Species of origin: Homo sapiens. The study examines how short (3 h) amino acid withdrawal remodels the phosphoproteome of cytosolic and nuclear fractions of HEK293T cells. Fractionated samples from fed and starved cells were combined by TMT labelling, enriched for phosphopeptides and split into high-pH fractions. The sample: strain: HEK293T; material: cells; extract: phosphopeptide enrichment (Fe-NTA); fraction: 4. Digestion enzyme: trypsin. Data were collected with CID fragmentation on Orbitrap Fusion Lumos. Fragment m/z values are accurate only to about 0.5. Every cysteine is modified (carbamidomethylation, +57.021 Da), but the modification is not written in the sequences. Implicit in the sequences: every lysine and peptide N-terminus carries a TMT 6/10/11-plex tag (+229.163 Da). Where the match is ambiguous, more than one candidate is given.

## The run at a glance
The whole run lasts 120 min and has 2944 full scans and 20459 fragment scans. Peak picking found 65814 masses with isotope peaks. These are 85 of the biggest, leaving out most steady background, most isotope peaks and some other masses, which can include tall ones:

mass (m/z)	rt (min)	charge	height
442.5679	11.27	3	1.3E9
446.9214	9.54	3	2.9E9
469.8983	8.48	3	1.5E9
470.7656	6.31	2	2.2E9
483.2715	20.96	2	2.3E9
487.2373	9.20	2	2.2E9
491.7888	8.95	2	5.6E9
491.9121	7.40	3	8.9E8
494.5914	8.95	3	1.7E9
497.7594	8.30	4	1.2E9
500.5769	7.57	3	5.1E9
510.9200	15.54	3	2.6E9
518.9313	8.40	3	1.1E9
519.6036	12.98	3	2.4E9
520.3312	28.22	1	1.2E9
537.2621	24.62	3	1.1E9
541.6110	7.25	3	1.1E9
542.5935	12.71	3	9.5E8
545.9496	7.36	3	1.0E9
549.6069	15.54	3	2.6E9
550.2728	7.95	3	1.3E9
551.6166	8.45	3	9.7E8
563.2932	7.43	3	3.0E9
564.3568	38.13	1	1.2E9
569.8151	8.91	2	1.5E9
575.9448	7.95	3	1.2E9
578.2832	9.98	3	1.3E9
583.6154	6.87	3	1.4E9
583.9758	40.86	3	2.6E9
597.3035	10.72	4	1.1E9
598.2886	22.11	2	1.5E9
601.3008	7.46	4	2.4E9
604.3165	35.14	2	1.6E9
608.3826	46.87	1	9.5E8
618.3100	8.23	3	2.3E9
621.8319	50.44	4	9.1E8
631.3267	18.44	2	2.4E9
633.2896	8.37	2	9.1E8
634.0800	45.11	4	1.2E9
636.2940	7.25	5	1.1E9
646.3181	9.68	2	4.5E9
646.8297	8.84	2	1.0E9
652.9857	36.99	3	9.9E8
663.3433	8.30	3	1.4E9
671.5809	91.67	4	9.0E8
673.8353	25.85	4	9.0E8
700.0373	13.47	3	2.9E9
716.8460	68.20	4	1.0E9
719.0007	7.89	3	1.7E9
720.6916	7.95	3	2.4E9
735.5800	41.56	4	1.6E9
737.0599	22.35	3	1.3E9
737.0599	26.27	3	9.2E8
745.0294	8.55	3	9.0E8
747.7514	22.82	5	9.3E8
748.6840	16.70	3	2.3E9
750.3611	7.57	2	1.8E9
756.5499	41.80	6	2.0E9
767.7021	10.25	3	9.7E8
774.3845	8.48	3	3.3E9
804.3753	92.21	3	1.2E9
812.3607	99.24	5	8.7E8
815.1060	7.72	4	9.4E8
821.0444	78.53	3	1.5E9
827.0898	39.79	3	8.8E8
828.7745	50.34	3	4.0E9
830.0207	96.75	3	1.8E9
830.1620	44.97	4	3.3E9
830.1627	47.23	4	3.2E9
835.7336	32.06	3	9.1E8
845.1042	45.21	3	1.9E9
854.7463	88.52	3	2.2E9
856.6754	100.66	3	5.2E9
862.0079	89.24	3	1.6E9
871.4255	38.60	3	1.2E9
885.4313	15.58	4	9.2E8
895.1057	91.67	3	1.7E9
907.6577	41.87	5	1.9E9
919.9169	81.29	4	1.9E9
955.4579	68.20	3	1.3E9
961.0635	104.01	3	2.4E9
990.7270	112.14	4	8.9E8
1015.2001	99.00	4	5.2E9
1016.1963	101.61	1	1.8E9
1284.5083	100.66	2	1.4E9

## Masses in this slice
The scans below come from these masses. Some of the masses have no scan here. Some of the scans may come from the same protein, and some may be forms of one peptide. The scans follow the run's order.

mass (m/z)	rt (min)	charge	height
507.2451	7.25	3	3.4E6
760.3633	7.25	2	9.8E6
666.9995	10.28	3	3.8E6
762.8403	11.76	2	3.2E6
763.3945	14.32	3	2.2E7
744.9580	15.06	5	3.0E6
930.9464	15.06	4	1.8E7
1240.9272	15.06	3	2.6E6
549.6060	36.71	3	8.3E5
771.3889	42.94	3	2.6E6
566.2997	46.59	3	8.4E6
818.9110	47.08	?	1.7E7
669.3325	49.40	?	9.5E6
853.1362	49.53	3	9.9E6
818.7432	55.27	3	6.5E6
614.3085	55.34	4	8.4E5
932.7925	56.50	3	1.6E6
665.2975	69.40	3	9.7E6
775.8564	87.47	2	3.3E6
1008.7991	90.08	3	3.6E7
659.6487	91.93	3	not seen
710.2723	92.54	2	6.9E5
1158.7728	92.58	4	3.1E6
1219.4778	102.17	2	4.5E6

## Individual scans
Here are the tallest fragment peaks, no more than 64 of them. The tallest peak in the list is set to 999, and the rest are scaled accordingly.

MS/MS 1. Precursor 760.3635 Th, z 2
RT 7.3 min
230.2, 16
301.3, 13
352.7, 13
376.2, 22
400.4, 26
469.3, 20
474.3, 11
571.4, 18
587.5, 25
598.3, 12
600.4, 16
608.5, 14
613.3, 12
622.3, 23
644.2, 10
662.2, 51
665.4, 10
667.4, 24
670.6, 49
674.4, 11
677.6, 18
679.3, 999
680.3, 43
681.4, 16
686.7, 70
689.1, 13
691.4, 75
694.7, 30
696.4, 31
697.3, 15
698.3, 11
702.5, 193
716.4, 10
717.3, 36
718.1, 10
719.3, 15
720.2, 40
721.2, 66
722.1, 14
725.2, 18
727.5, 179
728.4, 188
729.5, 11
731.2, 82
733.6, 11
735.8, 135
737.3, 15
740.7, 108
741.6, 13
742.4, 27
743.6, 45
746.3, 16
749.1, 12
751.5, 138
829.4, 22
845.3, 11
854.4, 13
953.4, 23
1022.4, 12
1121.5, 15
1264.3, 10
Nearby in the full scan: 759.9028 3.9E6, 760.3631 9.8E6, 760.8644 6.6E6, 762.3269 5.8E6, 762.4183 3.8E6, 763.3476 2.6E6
Fragment ions: 376.2 is y1 +K; 691.4 is y4 +NSN; 953.4 is y6 +M[Oxidation]D; 400.4 is b2 +AV; 829.4 is b5 +S[Phospho]M[Oxidation]D; 1022.4 is y7-H3PO4; 1121.5 is y8-H3PO4; 469.3 is b3-H3PO4; 696.4 is b4-H2O; 731.2 is b5-H3PO4; 845.3 is b6-H3PO4; 751.5 is precursor-H2O^2; 697.3 is b4-H2O isotope
Candidate sequences: {"AVS[Phospho]M[Oxidation]DNSNK": "90%"}
Protein: Forkhead box protein O3 (FOXO3, O43524)

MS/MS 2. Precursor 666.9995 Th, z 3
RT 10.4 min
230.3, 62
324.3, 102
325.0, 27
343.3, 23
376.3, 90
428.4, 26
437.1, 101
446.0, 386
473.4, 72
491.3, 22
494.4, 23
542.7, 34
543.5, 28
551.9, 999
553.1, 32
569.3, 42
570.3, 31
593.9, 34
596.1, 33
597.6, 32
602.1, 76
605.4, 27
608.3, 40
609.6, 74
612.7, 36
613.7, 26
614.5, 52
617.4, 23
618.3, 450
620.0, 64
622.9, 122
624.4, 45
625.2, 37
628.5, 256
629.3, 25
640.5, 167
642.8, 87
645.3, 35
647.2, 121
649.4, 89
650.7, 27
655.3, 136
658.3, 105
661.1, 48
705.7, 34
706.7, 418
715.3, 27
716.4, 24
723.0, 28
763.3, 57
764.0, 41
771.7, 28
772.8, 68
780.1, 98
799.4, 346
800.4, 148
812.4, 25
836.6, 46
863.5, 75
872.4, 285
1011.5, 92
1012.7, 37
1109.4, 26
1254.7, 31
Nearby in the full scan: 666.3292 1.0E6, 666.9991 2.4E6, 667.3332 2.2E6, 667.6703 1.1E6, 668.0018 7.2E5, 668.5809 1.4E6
Fragment ions: 376.3 is y1 +K; 491.3 is y2 +D; 647.2 is y3 +R; 324.3 is y3^2; 446.0 is y5^2 +QD; 551.9 is y7^2 +PD; 642.8 is y8^2 +T[Phospho]; 343.3 is b1 +I; 645.3 is b4 +NST; 1109.4 is b8; 812.4 is b12^2; 473.4 is y2-H2O; 872.4 is y5-H2O; 723.0 is y11-H3PO4^2; 780.1 is y12-H3PO4^2; 799.4 is b6-H3PO4; 1011.5 is b8-H3PO4; 1254.7 is b10-H3PO4; 800.4 is b6-H3PO4 isotope; 1012.7 is b8-H3PO4 isotope
Candidate sequences: {"INSTAT[Phospho]PDQDRDK": "95%"}
Protein: STE20-like serine/threonine-protein kinase (SLK, Q9H2G2)

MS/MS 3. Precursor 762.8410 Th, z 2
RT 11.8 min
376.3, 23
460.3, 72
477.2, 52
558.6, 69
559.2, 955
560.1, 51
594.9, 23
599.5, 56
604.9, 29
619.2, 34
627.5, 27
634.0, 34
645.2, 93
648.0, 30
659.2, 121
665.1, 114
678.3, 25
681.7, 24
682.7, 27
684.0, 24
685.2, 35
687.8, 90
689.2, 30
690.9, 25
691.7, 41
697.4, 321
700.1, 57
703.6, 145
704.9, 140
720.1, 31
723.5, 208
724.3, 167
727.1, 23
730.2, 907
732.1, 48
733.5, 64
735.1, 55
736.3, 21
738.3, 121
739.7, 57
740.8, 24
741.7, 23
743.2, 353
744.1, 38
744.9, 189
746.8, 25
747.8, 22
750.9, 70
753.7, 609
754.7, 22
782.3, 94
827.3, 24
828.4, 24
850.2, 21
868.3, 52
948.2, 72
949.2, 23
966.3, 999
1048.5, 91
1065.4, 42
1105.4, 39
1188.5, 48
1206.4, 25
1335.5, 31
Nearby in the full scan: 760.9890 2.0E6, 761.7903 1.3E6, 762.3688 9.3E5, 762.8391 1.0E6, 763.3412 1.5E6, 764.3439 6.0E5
Fragment ions: 477.2 is y5; 645.2 is y7 +PA; 966.3 is y10 +PGS[Phospho]; 1065.4 is y11 +V; 460.3 is b2 +TE; 559.2 is b3 +V; 1048.5 is b8; 1105.4 is b9 +G; 1335.5 is b11 +TE; 868.3 is y10-H3PO4; 782.3 is b6-H3PO4; 1188.5 is b10-H2O; 753.7 is precursor-H2O^2; 560.1 is b3 isotope
Candidate sequences: {"TEVPGS[Phospho]PAGTEGN": "99%"}
Protein: Leucine-rich repeat flightless-interacting protein 1 (LRRFIP1, Q32MZ4)

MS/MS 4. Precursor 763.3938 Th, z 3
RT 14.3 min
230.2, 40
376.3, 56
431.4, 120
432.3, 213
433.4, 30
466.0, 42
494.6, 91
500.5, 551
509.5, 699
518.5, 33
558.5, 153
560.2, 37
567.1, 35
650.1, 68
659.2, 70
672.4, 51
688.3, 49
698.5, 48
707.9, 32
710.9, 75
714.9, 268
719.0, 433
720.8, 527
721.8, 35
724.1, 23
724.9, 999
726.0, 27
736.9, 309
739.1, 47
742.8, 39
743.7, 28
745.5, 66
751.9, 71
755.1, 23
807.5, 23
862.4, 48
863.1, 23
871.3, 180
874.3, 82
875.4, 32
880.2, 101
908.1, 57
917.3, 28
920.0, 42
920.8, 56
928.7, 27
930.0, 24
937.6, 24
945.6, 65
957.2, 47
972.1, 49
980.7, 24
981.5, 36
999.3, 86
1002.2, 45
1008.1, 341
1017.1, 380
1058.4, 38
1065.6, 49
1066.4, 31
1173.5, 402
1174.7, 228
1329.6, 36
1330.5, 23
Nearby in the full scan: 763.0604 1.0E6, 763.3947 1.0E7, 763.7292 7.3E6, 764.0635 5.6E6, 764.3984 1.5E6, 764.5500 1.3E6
Fragment ions: 376.3 is y1 +K; 431.4 is y3^2 +QK; 558.5 is y5^2 +SS[Phospho]; 672.4 is y7^2 +LD; 707.9 is y8^2 +A; 432.3 is b2 +SD; 560.2 is b3 +Q; 688.3 is b4 +Q; 745.5 is b5 +G; 874.3 is b6 +E; 945.6 is b7 +A; 1173.5 is b9 +LD; 957.2 is b13^2; 466.0 is y4-H3PO4^2; 567.1 is y6-H3PO4^2; 659.2 is y8-H3PO4^2; 751.9 is y10-H3PO4^2; 880.2 is y12-H3PO4^2; 937.6 is y13-H3PO4^2; 1329.6 is b11-H3PO4; 908.1 is b13-H3PO4^2; 509.5 is y5-H3PO4^2 or y9-H2O^3; 433.4 is b2 isotope; 875.4 is b6 isotope; 1174.7 is b9 isotope; 1330.5 is b11-H3PO4 isotope
Candidate sequences: {"SDQQGEALDSS[Phospho]QKK": "85%", "SDQQGEALDS[Phospho]SQKK": "10%"}
The peaks do not settle the modification site.
Protein: Leucine-rich repeat flightless-interacting protein 1 (LRRFIP1, Q32MZ4)

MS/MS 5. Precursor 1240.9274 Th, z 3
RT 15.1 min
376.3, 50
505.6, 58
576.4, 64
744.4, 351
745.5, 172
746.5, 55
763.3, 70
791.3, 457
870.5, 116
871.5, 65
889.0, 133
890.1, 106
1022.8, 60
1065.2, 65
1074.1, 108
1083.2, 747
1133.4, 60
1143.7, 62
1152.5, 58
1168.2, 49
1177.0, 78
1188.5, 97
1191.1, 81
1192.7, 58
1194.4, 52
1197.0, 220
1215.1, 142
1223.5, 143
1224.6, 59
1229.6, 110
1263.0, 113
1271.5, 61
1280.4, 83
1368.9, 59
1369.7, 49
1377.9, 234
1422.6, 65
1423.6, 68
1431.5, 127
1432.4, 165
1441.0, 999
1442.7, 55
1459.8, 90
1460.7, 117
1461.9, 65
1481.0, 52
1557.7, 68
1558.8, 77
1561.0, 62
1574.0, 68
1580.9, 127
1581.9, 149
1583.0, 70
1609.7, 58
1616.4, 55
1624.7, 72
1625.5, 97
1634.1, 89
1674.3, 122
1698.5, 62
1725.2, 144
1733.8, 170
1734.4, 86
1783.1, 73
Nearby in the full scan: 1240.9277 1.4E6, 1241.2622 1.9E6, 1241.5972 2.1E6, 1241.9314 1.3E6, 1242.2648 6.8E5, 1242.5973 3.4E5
Fragment ions: 376.3 is y1 +K; 576.4 is y3 +AE; 744.4 is y5 +PA; 1557.7 is y13; 763.3 is b5; 1152.5 is b9; 1223.5 is b10 +A; 1580.9 is b11 +K; 791.3 is b11^2; 889.0 is b13^2 +PV; 1133.4 is b18^2; 870.5 is y7-H3PO4; 1271.5 is y11-H3PO4; 1459.8 is y13-H3PO4; 1624.7 is b29-H3PO4^2; 745.5 is y5 isotope; 871.5 is y7-H3PO4 isotope; 1224.6 is b10 isotope; 1558.8 is y13 isotope; 1581.9 is b11 isotope
Candidate sequences: {"ESSTESSQSAKPVSGQDTSGNTEGS[Phospho]PAAEK": "90%"}
Protein: Chloride channel CLIC-like protein 1 (CLCC1, Q96S66)

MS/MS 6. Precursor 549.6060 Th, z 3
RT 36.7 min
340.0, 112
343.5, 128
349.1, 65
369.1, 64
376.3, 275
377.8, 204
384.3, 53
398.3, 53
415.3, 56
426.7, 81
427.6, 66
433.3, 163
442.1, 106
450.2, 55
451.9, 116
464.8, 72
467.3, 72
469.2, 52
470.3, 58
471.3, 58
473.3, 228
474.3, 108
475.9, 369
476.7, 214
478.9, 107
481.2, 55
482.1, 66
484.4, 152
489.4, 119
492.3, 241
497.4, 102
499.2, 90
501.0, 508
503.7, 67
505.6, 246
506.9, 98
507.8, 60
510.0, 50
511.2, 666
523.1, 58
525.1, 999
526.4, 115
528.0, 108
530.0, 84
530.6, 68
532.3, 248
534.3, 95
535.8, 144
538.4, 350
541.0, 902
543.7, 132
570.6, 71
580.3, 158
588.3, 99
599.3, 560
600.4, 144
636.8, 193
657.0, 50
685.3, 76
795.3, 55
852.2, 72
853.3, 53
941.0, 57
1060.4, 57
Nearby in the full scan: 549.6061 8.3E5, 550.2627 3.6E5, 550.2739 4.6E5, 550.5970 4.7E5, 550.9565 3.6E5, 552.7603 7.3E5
Fragment ions: 588.3 is y5; 685.3 is y6 +P; 343.5 is y6^2; 426.7 is y7^2 +S[Phospho]; 525.1 is y9^2 +PV; 415.3 is b2 +QG; 599.3 is b4 +PS; 795.3 is b6 +PV; 377.8 is y7-H3PO4^2; 481.2 is b8-H3PO4^2; 538.4 is b9-H3PO4^2; 484.4 is a3; 475.9 is y9-H3PO4^2 or y8^2; 543.7 is precursor-H2O^3; 600.4 is b4 isotope
Candidate sequences: {"QGPSPVS[Phospho]PNALDR": "99%"}
Protein: Disabled homolog 2-interacting protein (DAB2IP, Q5VWQ8)

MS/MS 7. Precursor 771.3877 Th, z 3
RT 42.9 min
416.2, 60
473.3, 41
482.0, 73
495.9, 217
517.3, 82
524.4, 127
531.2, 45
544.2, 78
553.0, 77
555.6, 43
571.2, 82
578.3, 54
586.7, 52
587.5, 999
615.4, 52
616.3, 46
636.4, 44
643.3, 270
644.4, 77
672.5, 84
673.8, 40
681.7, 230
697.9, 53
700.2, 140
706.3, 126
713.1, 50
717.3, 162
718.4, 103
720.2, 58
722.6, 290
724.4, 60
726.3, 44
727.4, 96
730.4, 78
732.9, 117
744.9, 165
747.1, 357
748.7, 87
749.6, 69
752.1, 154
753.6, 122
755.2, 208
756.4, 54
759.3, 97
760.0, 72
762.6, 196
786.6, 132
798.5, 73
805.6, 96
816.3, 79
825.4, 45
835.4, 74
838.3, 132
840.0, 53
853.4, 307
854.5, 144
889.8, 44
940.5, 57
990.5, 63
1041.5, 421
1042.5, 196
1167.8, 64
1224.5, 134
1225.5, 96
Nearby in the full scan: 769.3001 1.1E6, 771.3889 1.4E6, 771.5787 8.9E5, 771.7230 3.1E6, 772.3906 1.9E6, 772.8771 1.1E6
Fragment ions: 517.3 is y5; 717.3 is y7 +TV; 816.3 is y8 +V; 1041.5 is y10 +PQ; 730.4 is y14^2; 544.2 is b3 +GEQ; 643.3 is b4 +V; 853.4 is b6 +PL; 990.5 is b7 +H; 495.9 is b7^2; 524.4 is b8^2 +G; 748.7 is b12^2; 555.6 is y11-H3PO4^2; 1224.5 is y13-H3PO4; 587.5 is b10-H3PO4^2; 700.2 is b12-H3PO4^2 or y7-NH3; 786.6 is y15^2 or y16-H3PO4^2; 644.4 is b4 isotope; 854.5 is b6 isotope; 1042.5 is y10 isotope; 1225.5 is y13-H3PO4 isotope
Candidate sequences: {"GEQVPLHGGS[Phospho]PQVTVTGPSR": "99%"}
Protein: MLX-interacting protein (MLXIP, Q9HAP2)

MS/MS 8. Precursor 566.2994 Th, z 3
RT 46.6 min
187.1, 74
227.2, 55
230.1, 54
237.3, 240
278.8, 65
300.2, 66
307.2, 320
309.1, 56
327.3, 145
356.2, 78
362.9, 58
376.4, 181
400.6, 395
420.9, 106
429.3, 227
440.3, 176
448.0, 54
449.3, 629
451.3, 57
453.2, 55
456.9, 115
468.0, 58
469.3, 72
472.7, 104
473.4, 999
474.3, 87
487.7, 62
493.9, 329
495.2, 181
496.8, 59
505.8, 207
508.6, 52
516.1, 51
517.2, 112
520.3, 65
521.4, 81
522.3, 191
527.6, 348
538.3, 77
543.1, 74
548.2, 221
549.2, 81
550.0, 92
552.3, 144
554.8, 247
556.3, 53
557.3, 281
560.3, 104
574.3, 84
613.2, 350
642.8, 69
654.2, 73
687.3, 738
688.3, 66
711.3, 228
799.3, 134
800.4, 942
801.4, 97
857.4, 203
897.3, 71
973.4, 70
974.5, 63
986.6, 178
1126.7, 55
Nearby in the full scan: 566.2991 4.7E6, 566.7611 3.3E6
Fragment ions: 376.4 is y1 +K; 473.4 is y2 +P; 237.3 is y2^2; 654.2 is y3 +T[Phospho]; 711.3 is y4 +G; 356.2 is y4^2; 897.3 is y6 +GE; 449.3 is y6^2; 505.8 is y7^2 +L; 517.2 is b3 +ETG; 574.3 is b4 +G; 687.3 is b5 +I; 800.4 is b6 +L; 400.6 is b6^2; 857.4 is b7 +G; 429.3 is b7^2; 986.6 is b8 +E; 493.9 is b8^2; 522.3 is b9^2 +G; 278.8 is y3-H3PO4^2; 307.2 is y4-H3PO4^2; 799.3 is y6-H3PO4; 440.3 is y6-H2O^2; 456.9 is y7-H3PO4^2; 496.8 is y7-H2O^2; 1126.7 is b10-H3PO4; 613.2 is b10^2 or y4-H3PO4; 560.3 is precursor-H2O^3; 474.3 is y2 isotope; 688.3 is b5 isotope; 801.4 is b6 isotope
Candidate sequences: {"ETGGILGEGT[Phospho]PK": "99%"}
Protein: Chloride channel CLIC-like protein 1 (CLCC1, Q96S66)

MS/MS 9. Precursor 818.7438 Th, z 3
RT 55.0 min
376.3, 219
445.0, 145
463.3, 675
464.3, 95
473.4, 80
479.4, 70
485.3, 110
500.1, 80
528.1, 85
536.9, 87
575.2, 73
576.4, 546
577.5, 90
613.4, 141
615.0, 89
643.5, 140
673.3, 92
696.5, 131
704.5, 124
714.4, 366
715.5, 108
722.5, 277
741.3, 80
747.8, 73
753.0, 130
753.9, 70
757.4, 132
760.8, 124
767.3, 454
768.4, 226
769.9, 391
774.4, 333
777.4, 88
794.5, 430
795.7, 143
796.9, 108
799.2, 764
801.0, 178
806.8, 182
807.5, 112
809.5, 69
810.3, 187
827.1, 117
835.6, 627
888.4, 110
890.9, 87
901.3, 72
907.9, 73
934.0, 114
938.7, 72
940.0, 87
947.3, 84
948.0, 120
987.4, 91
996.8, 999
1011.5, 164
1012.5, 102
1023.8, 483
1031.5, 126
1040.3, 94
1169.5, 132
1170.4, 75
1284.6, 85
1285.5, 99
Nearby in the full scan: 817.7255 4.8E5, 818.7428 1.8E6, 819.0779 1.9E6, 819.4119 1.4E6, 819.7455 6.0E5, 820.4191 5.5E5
Fragment ions: 376.3 is y1 +K; 463.3 is y2 +S; 576.4 is y3 +L; 704.5 is y4 +Q; 888.4 is y6 +PS; 1285.5 is y9 +DDS[Phospho]; 643.5 is y9^2; 722.5 is y11^2 +SA; 835.6 is y13^2 +PE; 485.3 is b3 +AAL; 613.4 is b4 +Q; 714.4 is b5 +T; 1011.5 is b8 +APE; 1169.5 is b10 +SA; 1284.6 is b11 +D; 940.0 is b16^2; 996.8 is b17^2 +L; 1040.3 is b18^2 +S; 479.4 is y7-H3PO4^2; 536.9 is y8-H3PO4^2; 673.3 is y11-H3PO4^2; 696.5 is b5-H2O; 827.1 is b15-H3PO4^2; 890.9 is b16-H3PO4^2; 948.0 is b17-H3PO4^2; 987.4 is b17-H2O^2; 464.3 is y2 isotope; 577.5 is y3 isotope; 715.5 is b5 isotope; 1012.5 is b8 isotope
Candidate sequences: {"AALQTAPESADDS[Phospho]PSQLSK": "98%"}
Protein: Forkhead box protein O3 (FOXO3, O43524)

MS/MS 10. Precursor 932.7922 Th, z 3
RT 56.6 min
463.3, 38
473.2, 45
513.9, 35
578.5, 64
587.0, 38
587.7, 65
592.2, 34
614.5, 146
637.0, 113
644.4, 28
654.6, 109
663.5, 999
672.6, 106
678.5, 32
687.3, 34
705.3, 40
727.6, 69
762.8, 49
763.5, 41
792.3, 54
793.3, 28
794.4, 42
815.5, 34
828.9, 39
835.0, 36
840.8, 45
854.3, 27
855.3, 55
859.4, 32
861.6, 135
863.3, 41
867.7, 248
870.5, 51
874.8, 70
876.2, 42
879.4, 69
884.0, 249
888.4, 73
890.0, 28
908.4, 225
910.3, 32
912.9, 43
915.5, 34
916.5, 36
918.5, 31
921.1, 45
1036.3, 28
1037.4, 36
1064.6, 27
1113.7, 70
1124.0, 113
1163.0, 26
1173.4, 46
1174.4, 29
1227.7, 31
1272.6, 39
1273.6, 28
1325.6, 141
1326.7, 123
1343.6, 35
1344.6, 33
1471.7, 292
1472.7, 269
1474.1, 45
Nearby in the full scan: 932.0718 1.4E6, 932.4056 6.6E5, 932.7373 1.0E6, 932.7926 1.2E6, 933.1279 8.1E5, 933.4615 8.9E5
Fragment ions: 463.3 is y2 +SK; 592.2 is y3 +E; 705.3 is y4 +L; 792.3 is y5 +S; 863.3 is y6 +A; 1325.6 is y10; 762.8 is y12^2 +AQ; 915.5 is b7; 1173.4 is b9 +EE; 1272.6 is b10 +V; 637.0 is b10^2; 1343.6 is b11 +A; 672.6 is b11^2; 1471.7 is b12 +Q; 1227.7 is y10-H3PO4; 614.5 is y10-H3PO4^2; 678.5 is y11-H3PO4^2; 918.5 is b16-H3PO4^2; 663.5 is b11-H2O^2 or y10^2; 867.7 is b15-H3PO4^2 or y14-H2O^2; 793.3 is y5 isotope; 1174.4 is b9 isotope; 1273.6 is b10 isotope; 1326.7 is y10 isotope; 1344.6 is b11 isotope; 1472.7 is b12 isotope
Candidate sequences: {"QVENGGTEEVAQPS[Phospho]PTASLESK": "85%", "QVENGGTEEVAQPSPT[Phospho]ASLESK": "10%"}
The peaks do not settle the modification site.
Protein: MICAL-like protein 1 (MICALL1, Q8N3F8)

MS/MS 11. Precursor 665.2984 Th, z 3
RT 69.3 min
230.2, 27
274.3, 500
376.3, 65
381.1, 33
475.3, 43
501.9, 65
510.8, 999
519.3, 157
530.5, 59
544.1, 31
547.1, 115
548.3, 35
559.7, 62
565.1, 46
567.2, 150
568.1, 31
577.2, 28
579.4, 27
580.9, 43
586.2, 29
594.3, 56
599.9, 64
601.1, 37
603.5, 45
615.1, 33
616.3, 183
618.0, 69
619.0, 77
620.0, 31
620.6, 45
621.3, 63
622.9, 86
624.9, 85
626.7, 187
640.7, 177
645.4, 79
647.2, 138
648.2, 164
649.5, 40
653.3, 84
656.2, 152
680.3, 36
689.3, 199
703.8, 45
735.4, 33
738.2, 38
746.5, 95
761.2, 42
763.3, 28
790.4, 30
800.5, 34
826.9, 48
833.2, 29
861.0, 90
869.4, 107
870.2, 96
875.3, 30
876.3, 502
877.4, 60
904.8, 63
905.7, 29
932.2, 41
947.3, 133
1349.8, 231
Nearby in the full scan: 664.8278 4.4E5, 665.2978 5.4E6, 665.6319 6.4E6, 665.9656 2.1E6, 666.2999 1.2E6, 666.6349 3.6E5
Fragment ions: 645.4 is y4; 559.7 is y8^2; 738.2 is y11^2 +ELD; 519.3 is b3 +SSD; 648.2 is b4 +E; 761.2 is b5 +L; 876.3 is b6 +D; 947.3 is b7 +A; 567.2 is b8^2 +W; 826.9 is b12^2; 547.1 is y4-H3PO4; 274.3 is y4-H3PO4^2; 763.3 is y6-H3PO4; 475.3 is y7-H3PO4^2; 510.8 is y8-H3PO4^2; 624.9 is y10-H3PO4^2; 689.3 is y11-H3PO4^2; 790.4 is y13-H3PO4^2; 861.0 is y6 or b13-H3PO4^2; 877.4 is b6 isotope
Candidate sequences: {"SSDELDAWTDFRS[Phospho]R": "85%", "SSDELDAWT[Phospho]DFRSR": "10%"}
The peaks do not settle the modification site.
Protein: Forkhead box protein O3 (FOXO3, O43524)

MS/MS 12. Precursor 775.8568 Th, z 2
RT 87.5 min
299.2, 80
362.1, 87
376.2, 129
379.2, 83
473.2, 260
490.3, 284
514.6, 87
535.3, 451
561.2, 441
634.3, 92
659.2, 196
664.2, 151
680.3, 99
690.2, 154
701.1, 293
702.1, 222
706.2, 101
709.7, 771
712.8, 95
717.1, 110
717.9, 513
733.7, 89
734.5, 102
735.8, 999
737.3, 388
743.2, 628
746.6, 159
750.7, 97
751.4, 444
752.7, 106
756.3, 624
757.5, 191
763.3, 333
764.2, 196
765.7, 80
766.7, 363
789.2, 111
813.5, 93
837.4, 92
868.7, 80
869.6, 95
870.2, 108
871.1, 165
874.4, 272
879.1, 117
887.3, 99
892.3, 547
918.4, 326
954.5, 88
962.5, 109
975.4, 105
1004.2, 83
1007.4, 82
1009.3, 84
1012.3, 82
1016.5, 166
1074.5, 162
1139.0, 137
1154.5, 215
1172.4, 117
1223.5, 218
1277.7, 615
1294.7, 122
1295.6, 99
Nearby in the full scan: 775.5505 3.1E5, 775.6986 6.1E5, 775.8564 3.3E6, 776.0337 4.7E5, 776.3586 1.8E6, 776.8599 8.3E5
Fragment ions: 379.2 is y3 +FGR; 535.3 is y5 +GV; 664.2 is y6 +E; 763.3 is y7 +V; 892.3 is y8 +E; 1007.4 is y9 +D; 1154.5 is y10 +F; 659.2 is b3 +S[Phospho]FD; 887.3 is b5 +EV; 1016.5 is b6 +E; 1172.4 is b8 +GV; 362.1 is y3-NH3; 874.4 is y8-H2O; 561.2 is b3-H3PO4; 690.2 is b4-H3PO4; 789.2 is b5-H3PO4; 918.4 is b6-H3PO4; 975.4 is b7-H3PO4; 1074.5 is b8-H3PO4; 766.7 is precursor-H2O^2; 764.2 is y7 isotope
Candidate sequences: {"S[Phospho]FDEVEGVFGR": "99%"}
Protein: GRB10-interacting GYF protein 2 (GIGYF2, Q6Y7W6)

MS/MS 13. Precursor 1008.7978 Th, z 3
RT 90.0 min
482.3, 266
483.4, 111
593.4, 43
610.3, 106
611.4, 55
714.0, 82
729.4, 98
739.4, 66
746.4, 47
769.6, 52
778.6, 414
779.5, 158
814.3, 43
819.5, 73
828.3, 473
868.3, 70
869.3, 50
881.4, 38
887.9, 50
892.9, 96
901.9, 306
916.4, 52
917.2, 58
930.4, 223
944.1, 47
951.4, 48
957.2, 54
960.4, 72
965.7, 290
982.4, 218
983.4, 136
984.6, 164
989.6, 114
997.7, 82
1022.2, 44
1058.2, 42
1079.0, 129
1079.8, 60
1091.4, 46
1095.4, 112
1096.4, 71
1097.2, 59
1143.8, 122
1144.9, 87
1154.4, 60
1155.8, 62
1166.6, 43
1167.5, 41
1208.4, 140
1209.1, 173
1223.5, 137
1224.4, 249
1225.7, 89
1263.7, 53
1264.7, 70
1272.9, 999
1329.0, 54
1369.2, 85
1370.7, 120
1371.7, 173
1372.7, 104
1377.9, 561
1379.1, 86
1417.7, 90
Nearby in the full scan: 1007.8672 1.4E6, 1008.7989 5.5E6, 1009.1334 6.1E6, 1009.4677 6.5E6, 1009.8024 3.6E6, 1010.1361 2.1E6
Fragment ions: 482.3 is y4; 610.3 is y5 +Q; 739.4 is y6 +E; 982.4 is y8 +NE; 1095.4 is y9 +L; 1166.6 is y10 +A; 1223.5 is y11 +G; 1370.7 is y12 +F; 1154.4 is b7; 714.0 is b10^2 +TGN; 828.3 is b12^2 +EV; 901.9 is b13^2 +F; 965.7 is b15^2 +GA; 1079.0 is b17^2 +LN; 1143.8 is b18^2 +E; 1208.4 is b19^2 +E; 729.4 is b11-H3PO4^2; 916.4 is b15-H3PO4^2; 778.6 is b11^2 or b12-H3PO4^2; 483.4 is y4 isotope; 611.4 is y5 isotope; 983.4 is y8 isotope; 1096.4 is y9 isotope
Candidate sequences: {"HFS[Phospho]QSEETGNEVFGALNEEQPLPR": "65%", "HFSQS[Phospho]EETGNEVFGALNEEQPLPR": "25%", "HFSQSEET[Phospho]GNEVFGALNEEQPLPR": "10%"}
The peaks do not settle the modification site.
Protein: Ral GTPase-activating protein subunit alpha-1 (RALGAPA1, Q6GYQ0)

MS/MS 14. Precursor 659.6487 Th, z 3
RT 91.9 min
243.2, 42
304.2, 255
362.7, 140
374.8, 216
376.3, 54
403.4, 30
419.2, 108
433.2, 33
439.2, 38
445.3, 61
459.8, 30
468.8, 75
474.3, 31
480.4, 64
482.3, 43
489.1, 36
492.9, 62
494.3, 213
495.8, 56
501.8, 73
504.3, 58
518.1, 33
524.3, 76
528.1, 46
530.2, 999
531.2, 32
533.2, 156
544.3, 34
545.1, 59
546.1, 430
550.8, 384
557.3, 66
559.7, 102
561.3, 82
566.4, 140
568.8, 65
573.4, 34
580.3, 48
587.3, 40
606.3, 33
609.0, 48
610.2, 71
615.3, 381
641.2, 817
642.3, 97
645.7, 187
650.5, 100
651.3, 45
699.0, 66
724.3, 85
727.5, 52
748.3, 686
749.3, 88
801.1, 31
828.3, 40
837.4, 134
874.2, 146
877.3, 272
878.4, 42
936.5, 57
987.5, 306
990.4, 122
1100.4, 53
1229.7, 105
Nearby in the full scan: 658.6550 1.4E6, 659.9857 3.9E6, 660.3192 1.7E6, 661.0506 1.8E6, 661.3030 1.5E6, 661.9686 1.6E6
Fragment ions: 304.2 is y2 +ER; 504.3 is y4 +TV; 748.3 is y6 +PF; 374.8 is y6^2; 877.3 is y7 +E; 439.2 is y7^2; 990.4 is y8 +L; 495.8 is y8^2; 874.2 is b6; 987.5 is b7 +I; 494.3 is b7^2; 1100.4 is b8 +L; 550.8 is b8^2; 1229.7 is b9 +E; 615.3 is b9^2; 837.4 is b13^2; 445.3 is b7-H3PO4^2; 501.8 is b8-H3PO4^2; 566.4 is b9-H3PO4^2; 828.3 is b13-H2O^2; 749.3 is y6 isotope; 878.4 is y7 isotope
Candidate sequences: {"SSSTS[Phospho]DILEPFTVER": "30%", "SSS[Phospho]TSDILEPFTVER": "20%", "SSST[Phospho]SDILEPFTVER": "20%", "SS[Phospho]STSDILEPFTVER": "15%"}
The peaks do not settle the modification site.
Protein: Ral GTPase-activating protein subunit alpha-1 (RALGAPA1, Q6GYQ0)

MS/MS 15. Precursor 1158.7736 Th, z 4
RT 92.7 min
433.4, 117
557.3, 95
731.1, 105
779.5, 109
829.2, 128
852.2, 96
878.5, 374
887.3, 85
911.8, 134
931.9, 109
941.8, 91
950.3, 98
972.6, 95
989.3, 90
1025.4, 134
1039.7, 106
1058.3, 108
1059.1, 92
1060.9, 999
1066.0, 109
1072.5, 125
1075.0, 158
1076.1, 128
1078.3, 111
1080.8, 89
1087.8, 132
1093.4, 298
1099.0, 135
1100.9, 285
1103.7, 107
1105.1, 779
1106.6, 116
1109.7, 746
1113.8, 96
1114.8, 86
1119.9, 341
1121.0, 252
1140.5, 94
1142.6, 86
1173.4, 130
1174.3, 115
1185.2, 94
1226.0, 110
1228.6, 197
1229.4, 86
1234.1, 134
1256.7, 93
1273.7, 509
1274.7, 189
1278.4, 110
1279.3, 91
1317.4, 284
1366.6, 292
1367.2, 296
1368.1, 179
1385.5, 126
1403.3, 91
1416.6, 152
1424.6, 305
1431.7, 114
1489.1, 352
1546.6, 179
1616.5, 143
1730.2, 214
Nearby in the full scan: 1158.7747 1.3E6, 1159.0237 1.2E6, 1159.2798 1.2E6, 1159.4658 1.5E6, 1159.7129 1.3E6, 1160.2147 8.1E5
Fragment ions: 433.4 is y2 +GK; 829.2 is y5 +S[Phospho]ND; 1058.3 is y7 +TQ; 1173.4 is y8 +D; 950.3 is y14^2; 1385.5 is y20^2; 557.3 is b3 +DVI; 1273.7 is b10; 1431.7 is b12 +GT; 1075.0 is b19^2; 1317.4 is b21^2 +QK; 1366.6 is b22^2 +V; 1424.6 is b23^2 +D; 1489.1 is b24^2 +E; 1546.6 is b25^2 +D; 1730.2 is b28^2 +S[Phospho]AE; 779.5 is y12-H3PO4^2; 1142.6 is b9-H2O; 1256.7 is b10-NH3; 1616.5 is b27-H3PO4^2; 1278.4 is y18^2 or y19-H3PO4^2; 1059.1 is y7 isotope; 1174.3 is y8 isotope; 1274.7 is b10 isotope
Candidate sequences: {"DVISNTSDVIGTCEAADVAQKVDEDS[Phospho]AEDTQS[Phospho]NDGK as its M+1 isotope": "55%", "DVISNTSDVIGTCEAADVAQ[Deamidated]KVDEDS[Phospho]AEDTQS[Phospho]NDGK": "15%"}
Either deamidation, or the instrument picked a heavier isotope.
Protein: STE20-like serine/threonine-protein kinase (SLK, Q9H2G2), if the peptide is right

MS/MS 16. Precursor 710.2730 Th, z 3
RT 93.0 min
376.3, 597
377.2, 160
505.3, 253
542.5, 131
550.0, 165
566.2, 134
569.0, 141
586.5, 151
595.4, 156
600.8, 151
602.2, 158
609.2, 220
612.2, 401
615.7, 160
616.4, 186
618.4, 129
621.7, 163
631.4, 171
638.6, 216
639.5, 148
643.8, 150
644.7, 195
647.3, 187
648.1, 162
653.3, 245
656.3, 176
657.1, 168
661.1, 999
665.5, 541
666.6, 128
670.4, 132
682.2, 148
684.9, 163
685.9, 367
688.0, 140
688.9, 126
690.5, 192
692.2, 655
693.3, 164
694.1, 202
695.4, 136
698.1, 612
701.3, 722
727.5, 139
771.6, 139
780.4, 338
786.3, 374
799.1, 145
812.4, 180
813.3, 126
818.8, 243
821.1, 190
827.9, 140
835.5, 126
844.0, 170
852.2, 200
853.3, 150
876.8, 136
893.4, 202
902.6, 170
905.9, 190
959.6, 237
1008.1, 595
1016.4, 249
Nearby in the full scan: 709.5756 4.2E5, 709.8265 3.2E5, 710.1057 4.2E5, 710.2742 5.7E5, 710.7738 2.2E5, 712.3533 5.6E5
Fragment ions: no assignments
Candidate sequences: no reliable match

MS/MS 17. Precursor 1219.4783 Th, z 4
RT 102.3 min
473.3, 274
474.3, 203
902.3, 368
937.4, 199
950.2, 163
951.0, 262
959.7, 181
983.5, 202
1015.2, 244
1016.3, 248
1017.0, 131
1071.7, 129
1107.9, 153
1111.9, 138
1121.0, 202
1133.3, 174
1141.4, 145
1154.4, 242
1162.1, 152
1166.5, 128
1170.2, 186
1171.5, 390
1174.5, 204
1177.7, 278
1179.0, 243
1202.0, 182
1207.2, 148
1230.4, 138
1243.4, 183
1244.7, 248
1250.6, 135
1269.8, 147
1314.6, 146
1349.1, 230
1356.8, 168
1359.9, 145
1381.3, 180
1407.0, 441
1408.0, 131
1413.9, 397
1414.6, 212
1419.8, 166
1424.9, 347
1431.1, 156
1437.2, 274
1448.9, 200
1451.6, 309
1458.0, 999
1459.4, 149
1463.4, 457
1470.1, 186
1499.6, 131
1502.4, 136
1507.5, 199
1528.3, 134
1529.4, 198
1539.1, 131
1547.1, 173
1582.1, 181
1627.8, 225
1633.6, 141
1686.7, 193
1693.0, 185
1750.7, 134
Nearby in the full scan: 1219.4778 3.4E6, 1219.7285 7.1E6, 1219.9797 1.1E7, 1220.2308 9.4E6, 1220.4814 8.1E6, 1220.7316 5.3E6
Fragment ions: no assignments
Candidate sequences: unassigned

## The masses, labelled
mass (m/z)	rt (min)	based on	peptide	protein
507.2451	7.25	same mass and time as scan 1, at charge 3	AVS[Phospho]M[Oxidation]DNSNK	FOXO3
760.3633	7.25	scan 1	AVS[Phospho]M[Oxidation]DNSNK	FOXO3
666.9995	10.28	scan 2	INSTAT[Phospho]PDQDRDK	SLK
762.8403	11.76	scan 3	TEVPGS[Phospho]PAGTEGN	LRRFIP1
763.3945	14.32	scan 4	SDQQGEALDSS[Phospho]QKK (site uncertain)	LRRFIP1
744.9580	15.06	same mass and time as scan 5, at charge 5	ESSTESSQSAKPVSGQDTSGNTEGS[Phospho]PAAEK	CLCC1
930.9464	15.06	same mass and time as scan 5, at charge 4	ESSTESSQSAKPVSGQDTSGNTEGS[Phospho]PAAEK	CLCC1
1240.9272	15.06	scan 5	ESSTESSQSAKPVSGQDTSGNTEGS[Phospho]PAAEK	CLCC1
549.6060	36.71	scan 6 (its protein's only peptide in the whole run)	QGPSPVS[Phospho]PNALDR	DAB2IP (rests on one peptide)
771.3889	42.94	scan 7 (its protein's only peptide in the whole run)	GEQVPLHGGS[Phospho]PQVTVTGPSR	MLXIP (rests on one peptide)
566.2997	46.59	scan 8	ETGGILGEGT[Phospho]PK	CLCC1
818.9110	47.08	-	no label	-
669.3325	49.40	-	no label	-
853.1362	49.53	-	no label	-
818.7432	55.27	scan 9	AALQTAPESADDS[Phospho]PSQLSK	FOXO3
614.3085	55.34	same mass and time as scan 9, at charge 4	AALQTAPESADDS[Phospho]PSQLSK	FOXO3
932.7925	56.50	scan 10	QVENGGTEEVAQPS[Phospho]PTASLESK (site uncertain)	MICALL1
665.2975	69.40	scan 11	SSDELDAWTDFRS[Phospho]R (site uncertain)	FOXO3
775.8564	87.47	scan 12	S[Phospho]FDEVEGVFGR	GIGYF2
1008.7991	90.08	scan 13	HFS[Phospho]QSEETGNEVFGALNEEQPLPR (site uncertain)	RALGAPA1
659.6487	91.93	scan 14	SSSTS[Phospho]DILEPFTVER (site uncertain)	RALGAPA1
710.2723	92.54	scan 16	no label	-
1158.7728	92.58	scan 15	DVISNTSDVIGTCEAADVAQKVDEDS[Phospho]AEDTQS[Phospho]NDGK as its M+1 isotope (uncertain)	SLK, if the peptide is right
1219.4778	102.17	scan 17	no label	-

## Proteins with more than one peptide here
- Scans 1, 9 and 11: 3 peptides of Forkhead box protein O3 (FOXO3, O43524). These scans cover residues 251-259, 272-290 and 299-312 of its 673 residues.
- Scans 3 and 4: 2 peptides of Leucine-rich repeat flightless-interacting protein 1 (LRRFIP1, Q32MZ4). These scans cover residues 516-528 and 555-568 of its 808 residues.
- Scans 5 and 8: 2 peptides of Chloride channel CLIC-like protein 1 (CLCC1, Q96S66). These scans cover residues 473-514 of its 551 residues.
- Scans 13 and 14: 2 peptides of Ral GTPase-activating protein subunit alpha-1 (RALGAPA1, Q6GYQ0). These scans cover residues 771-809 of its 2036 residues.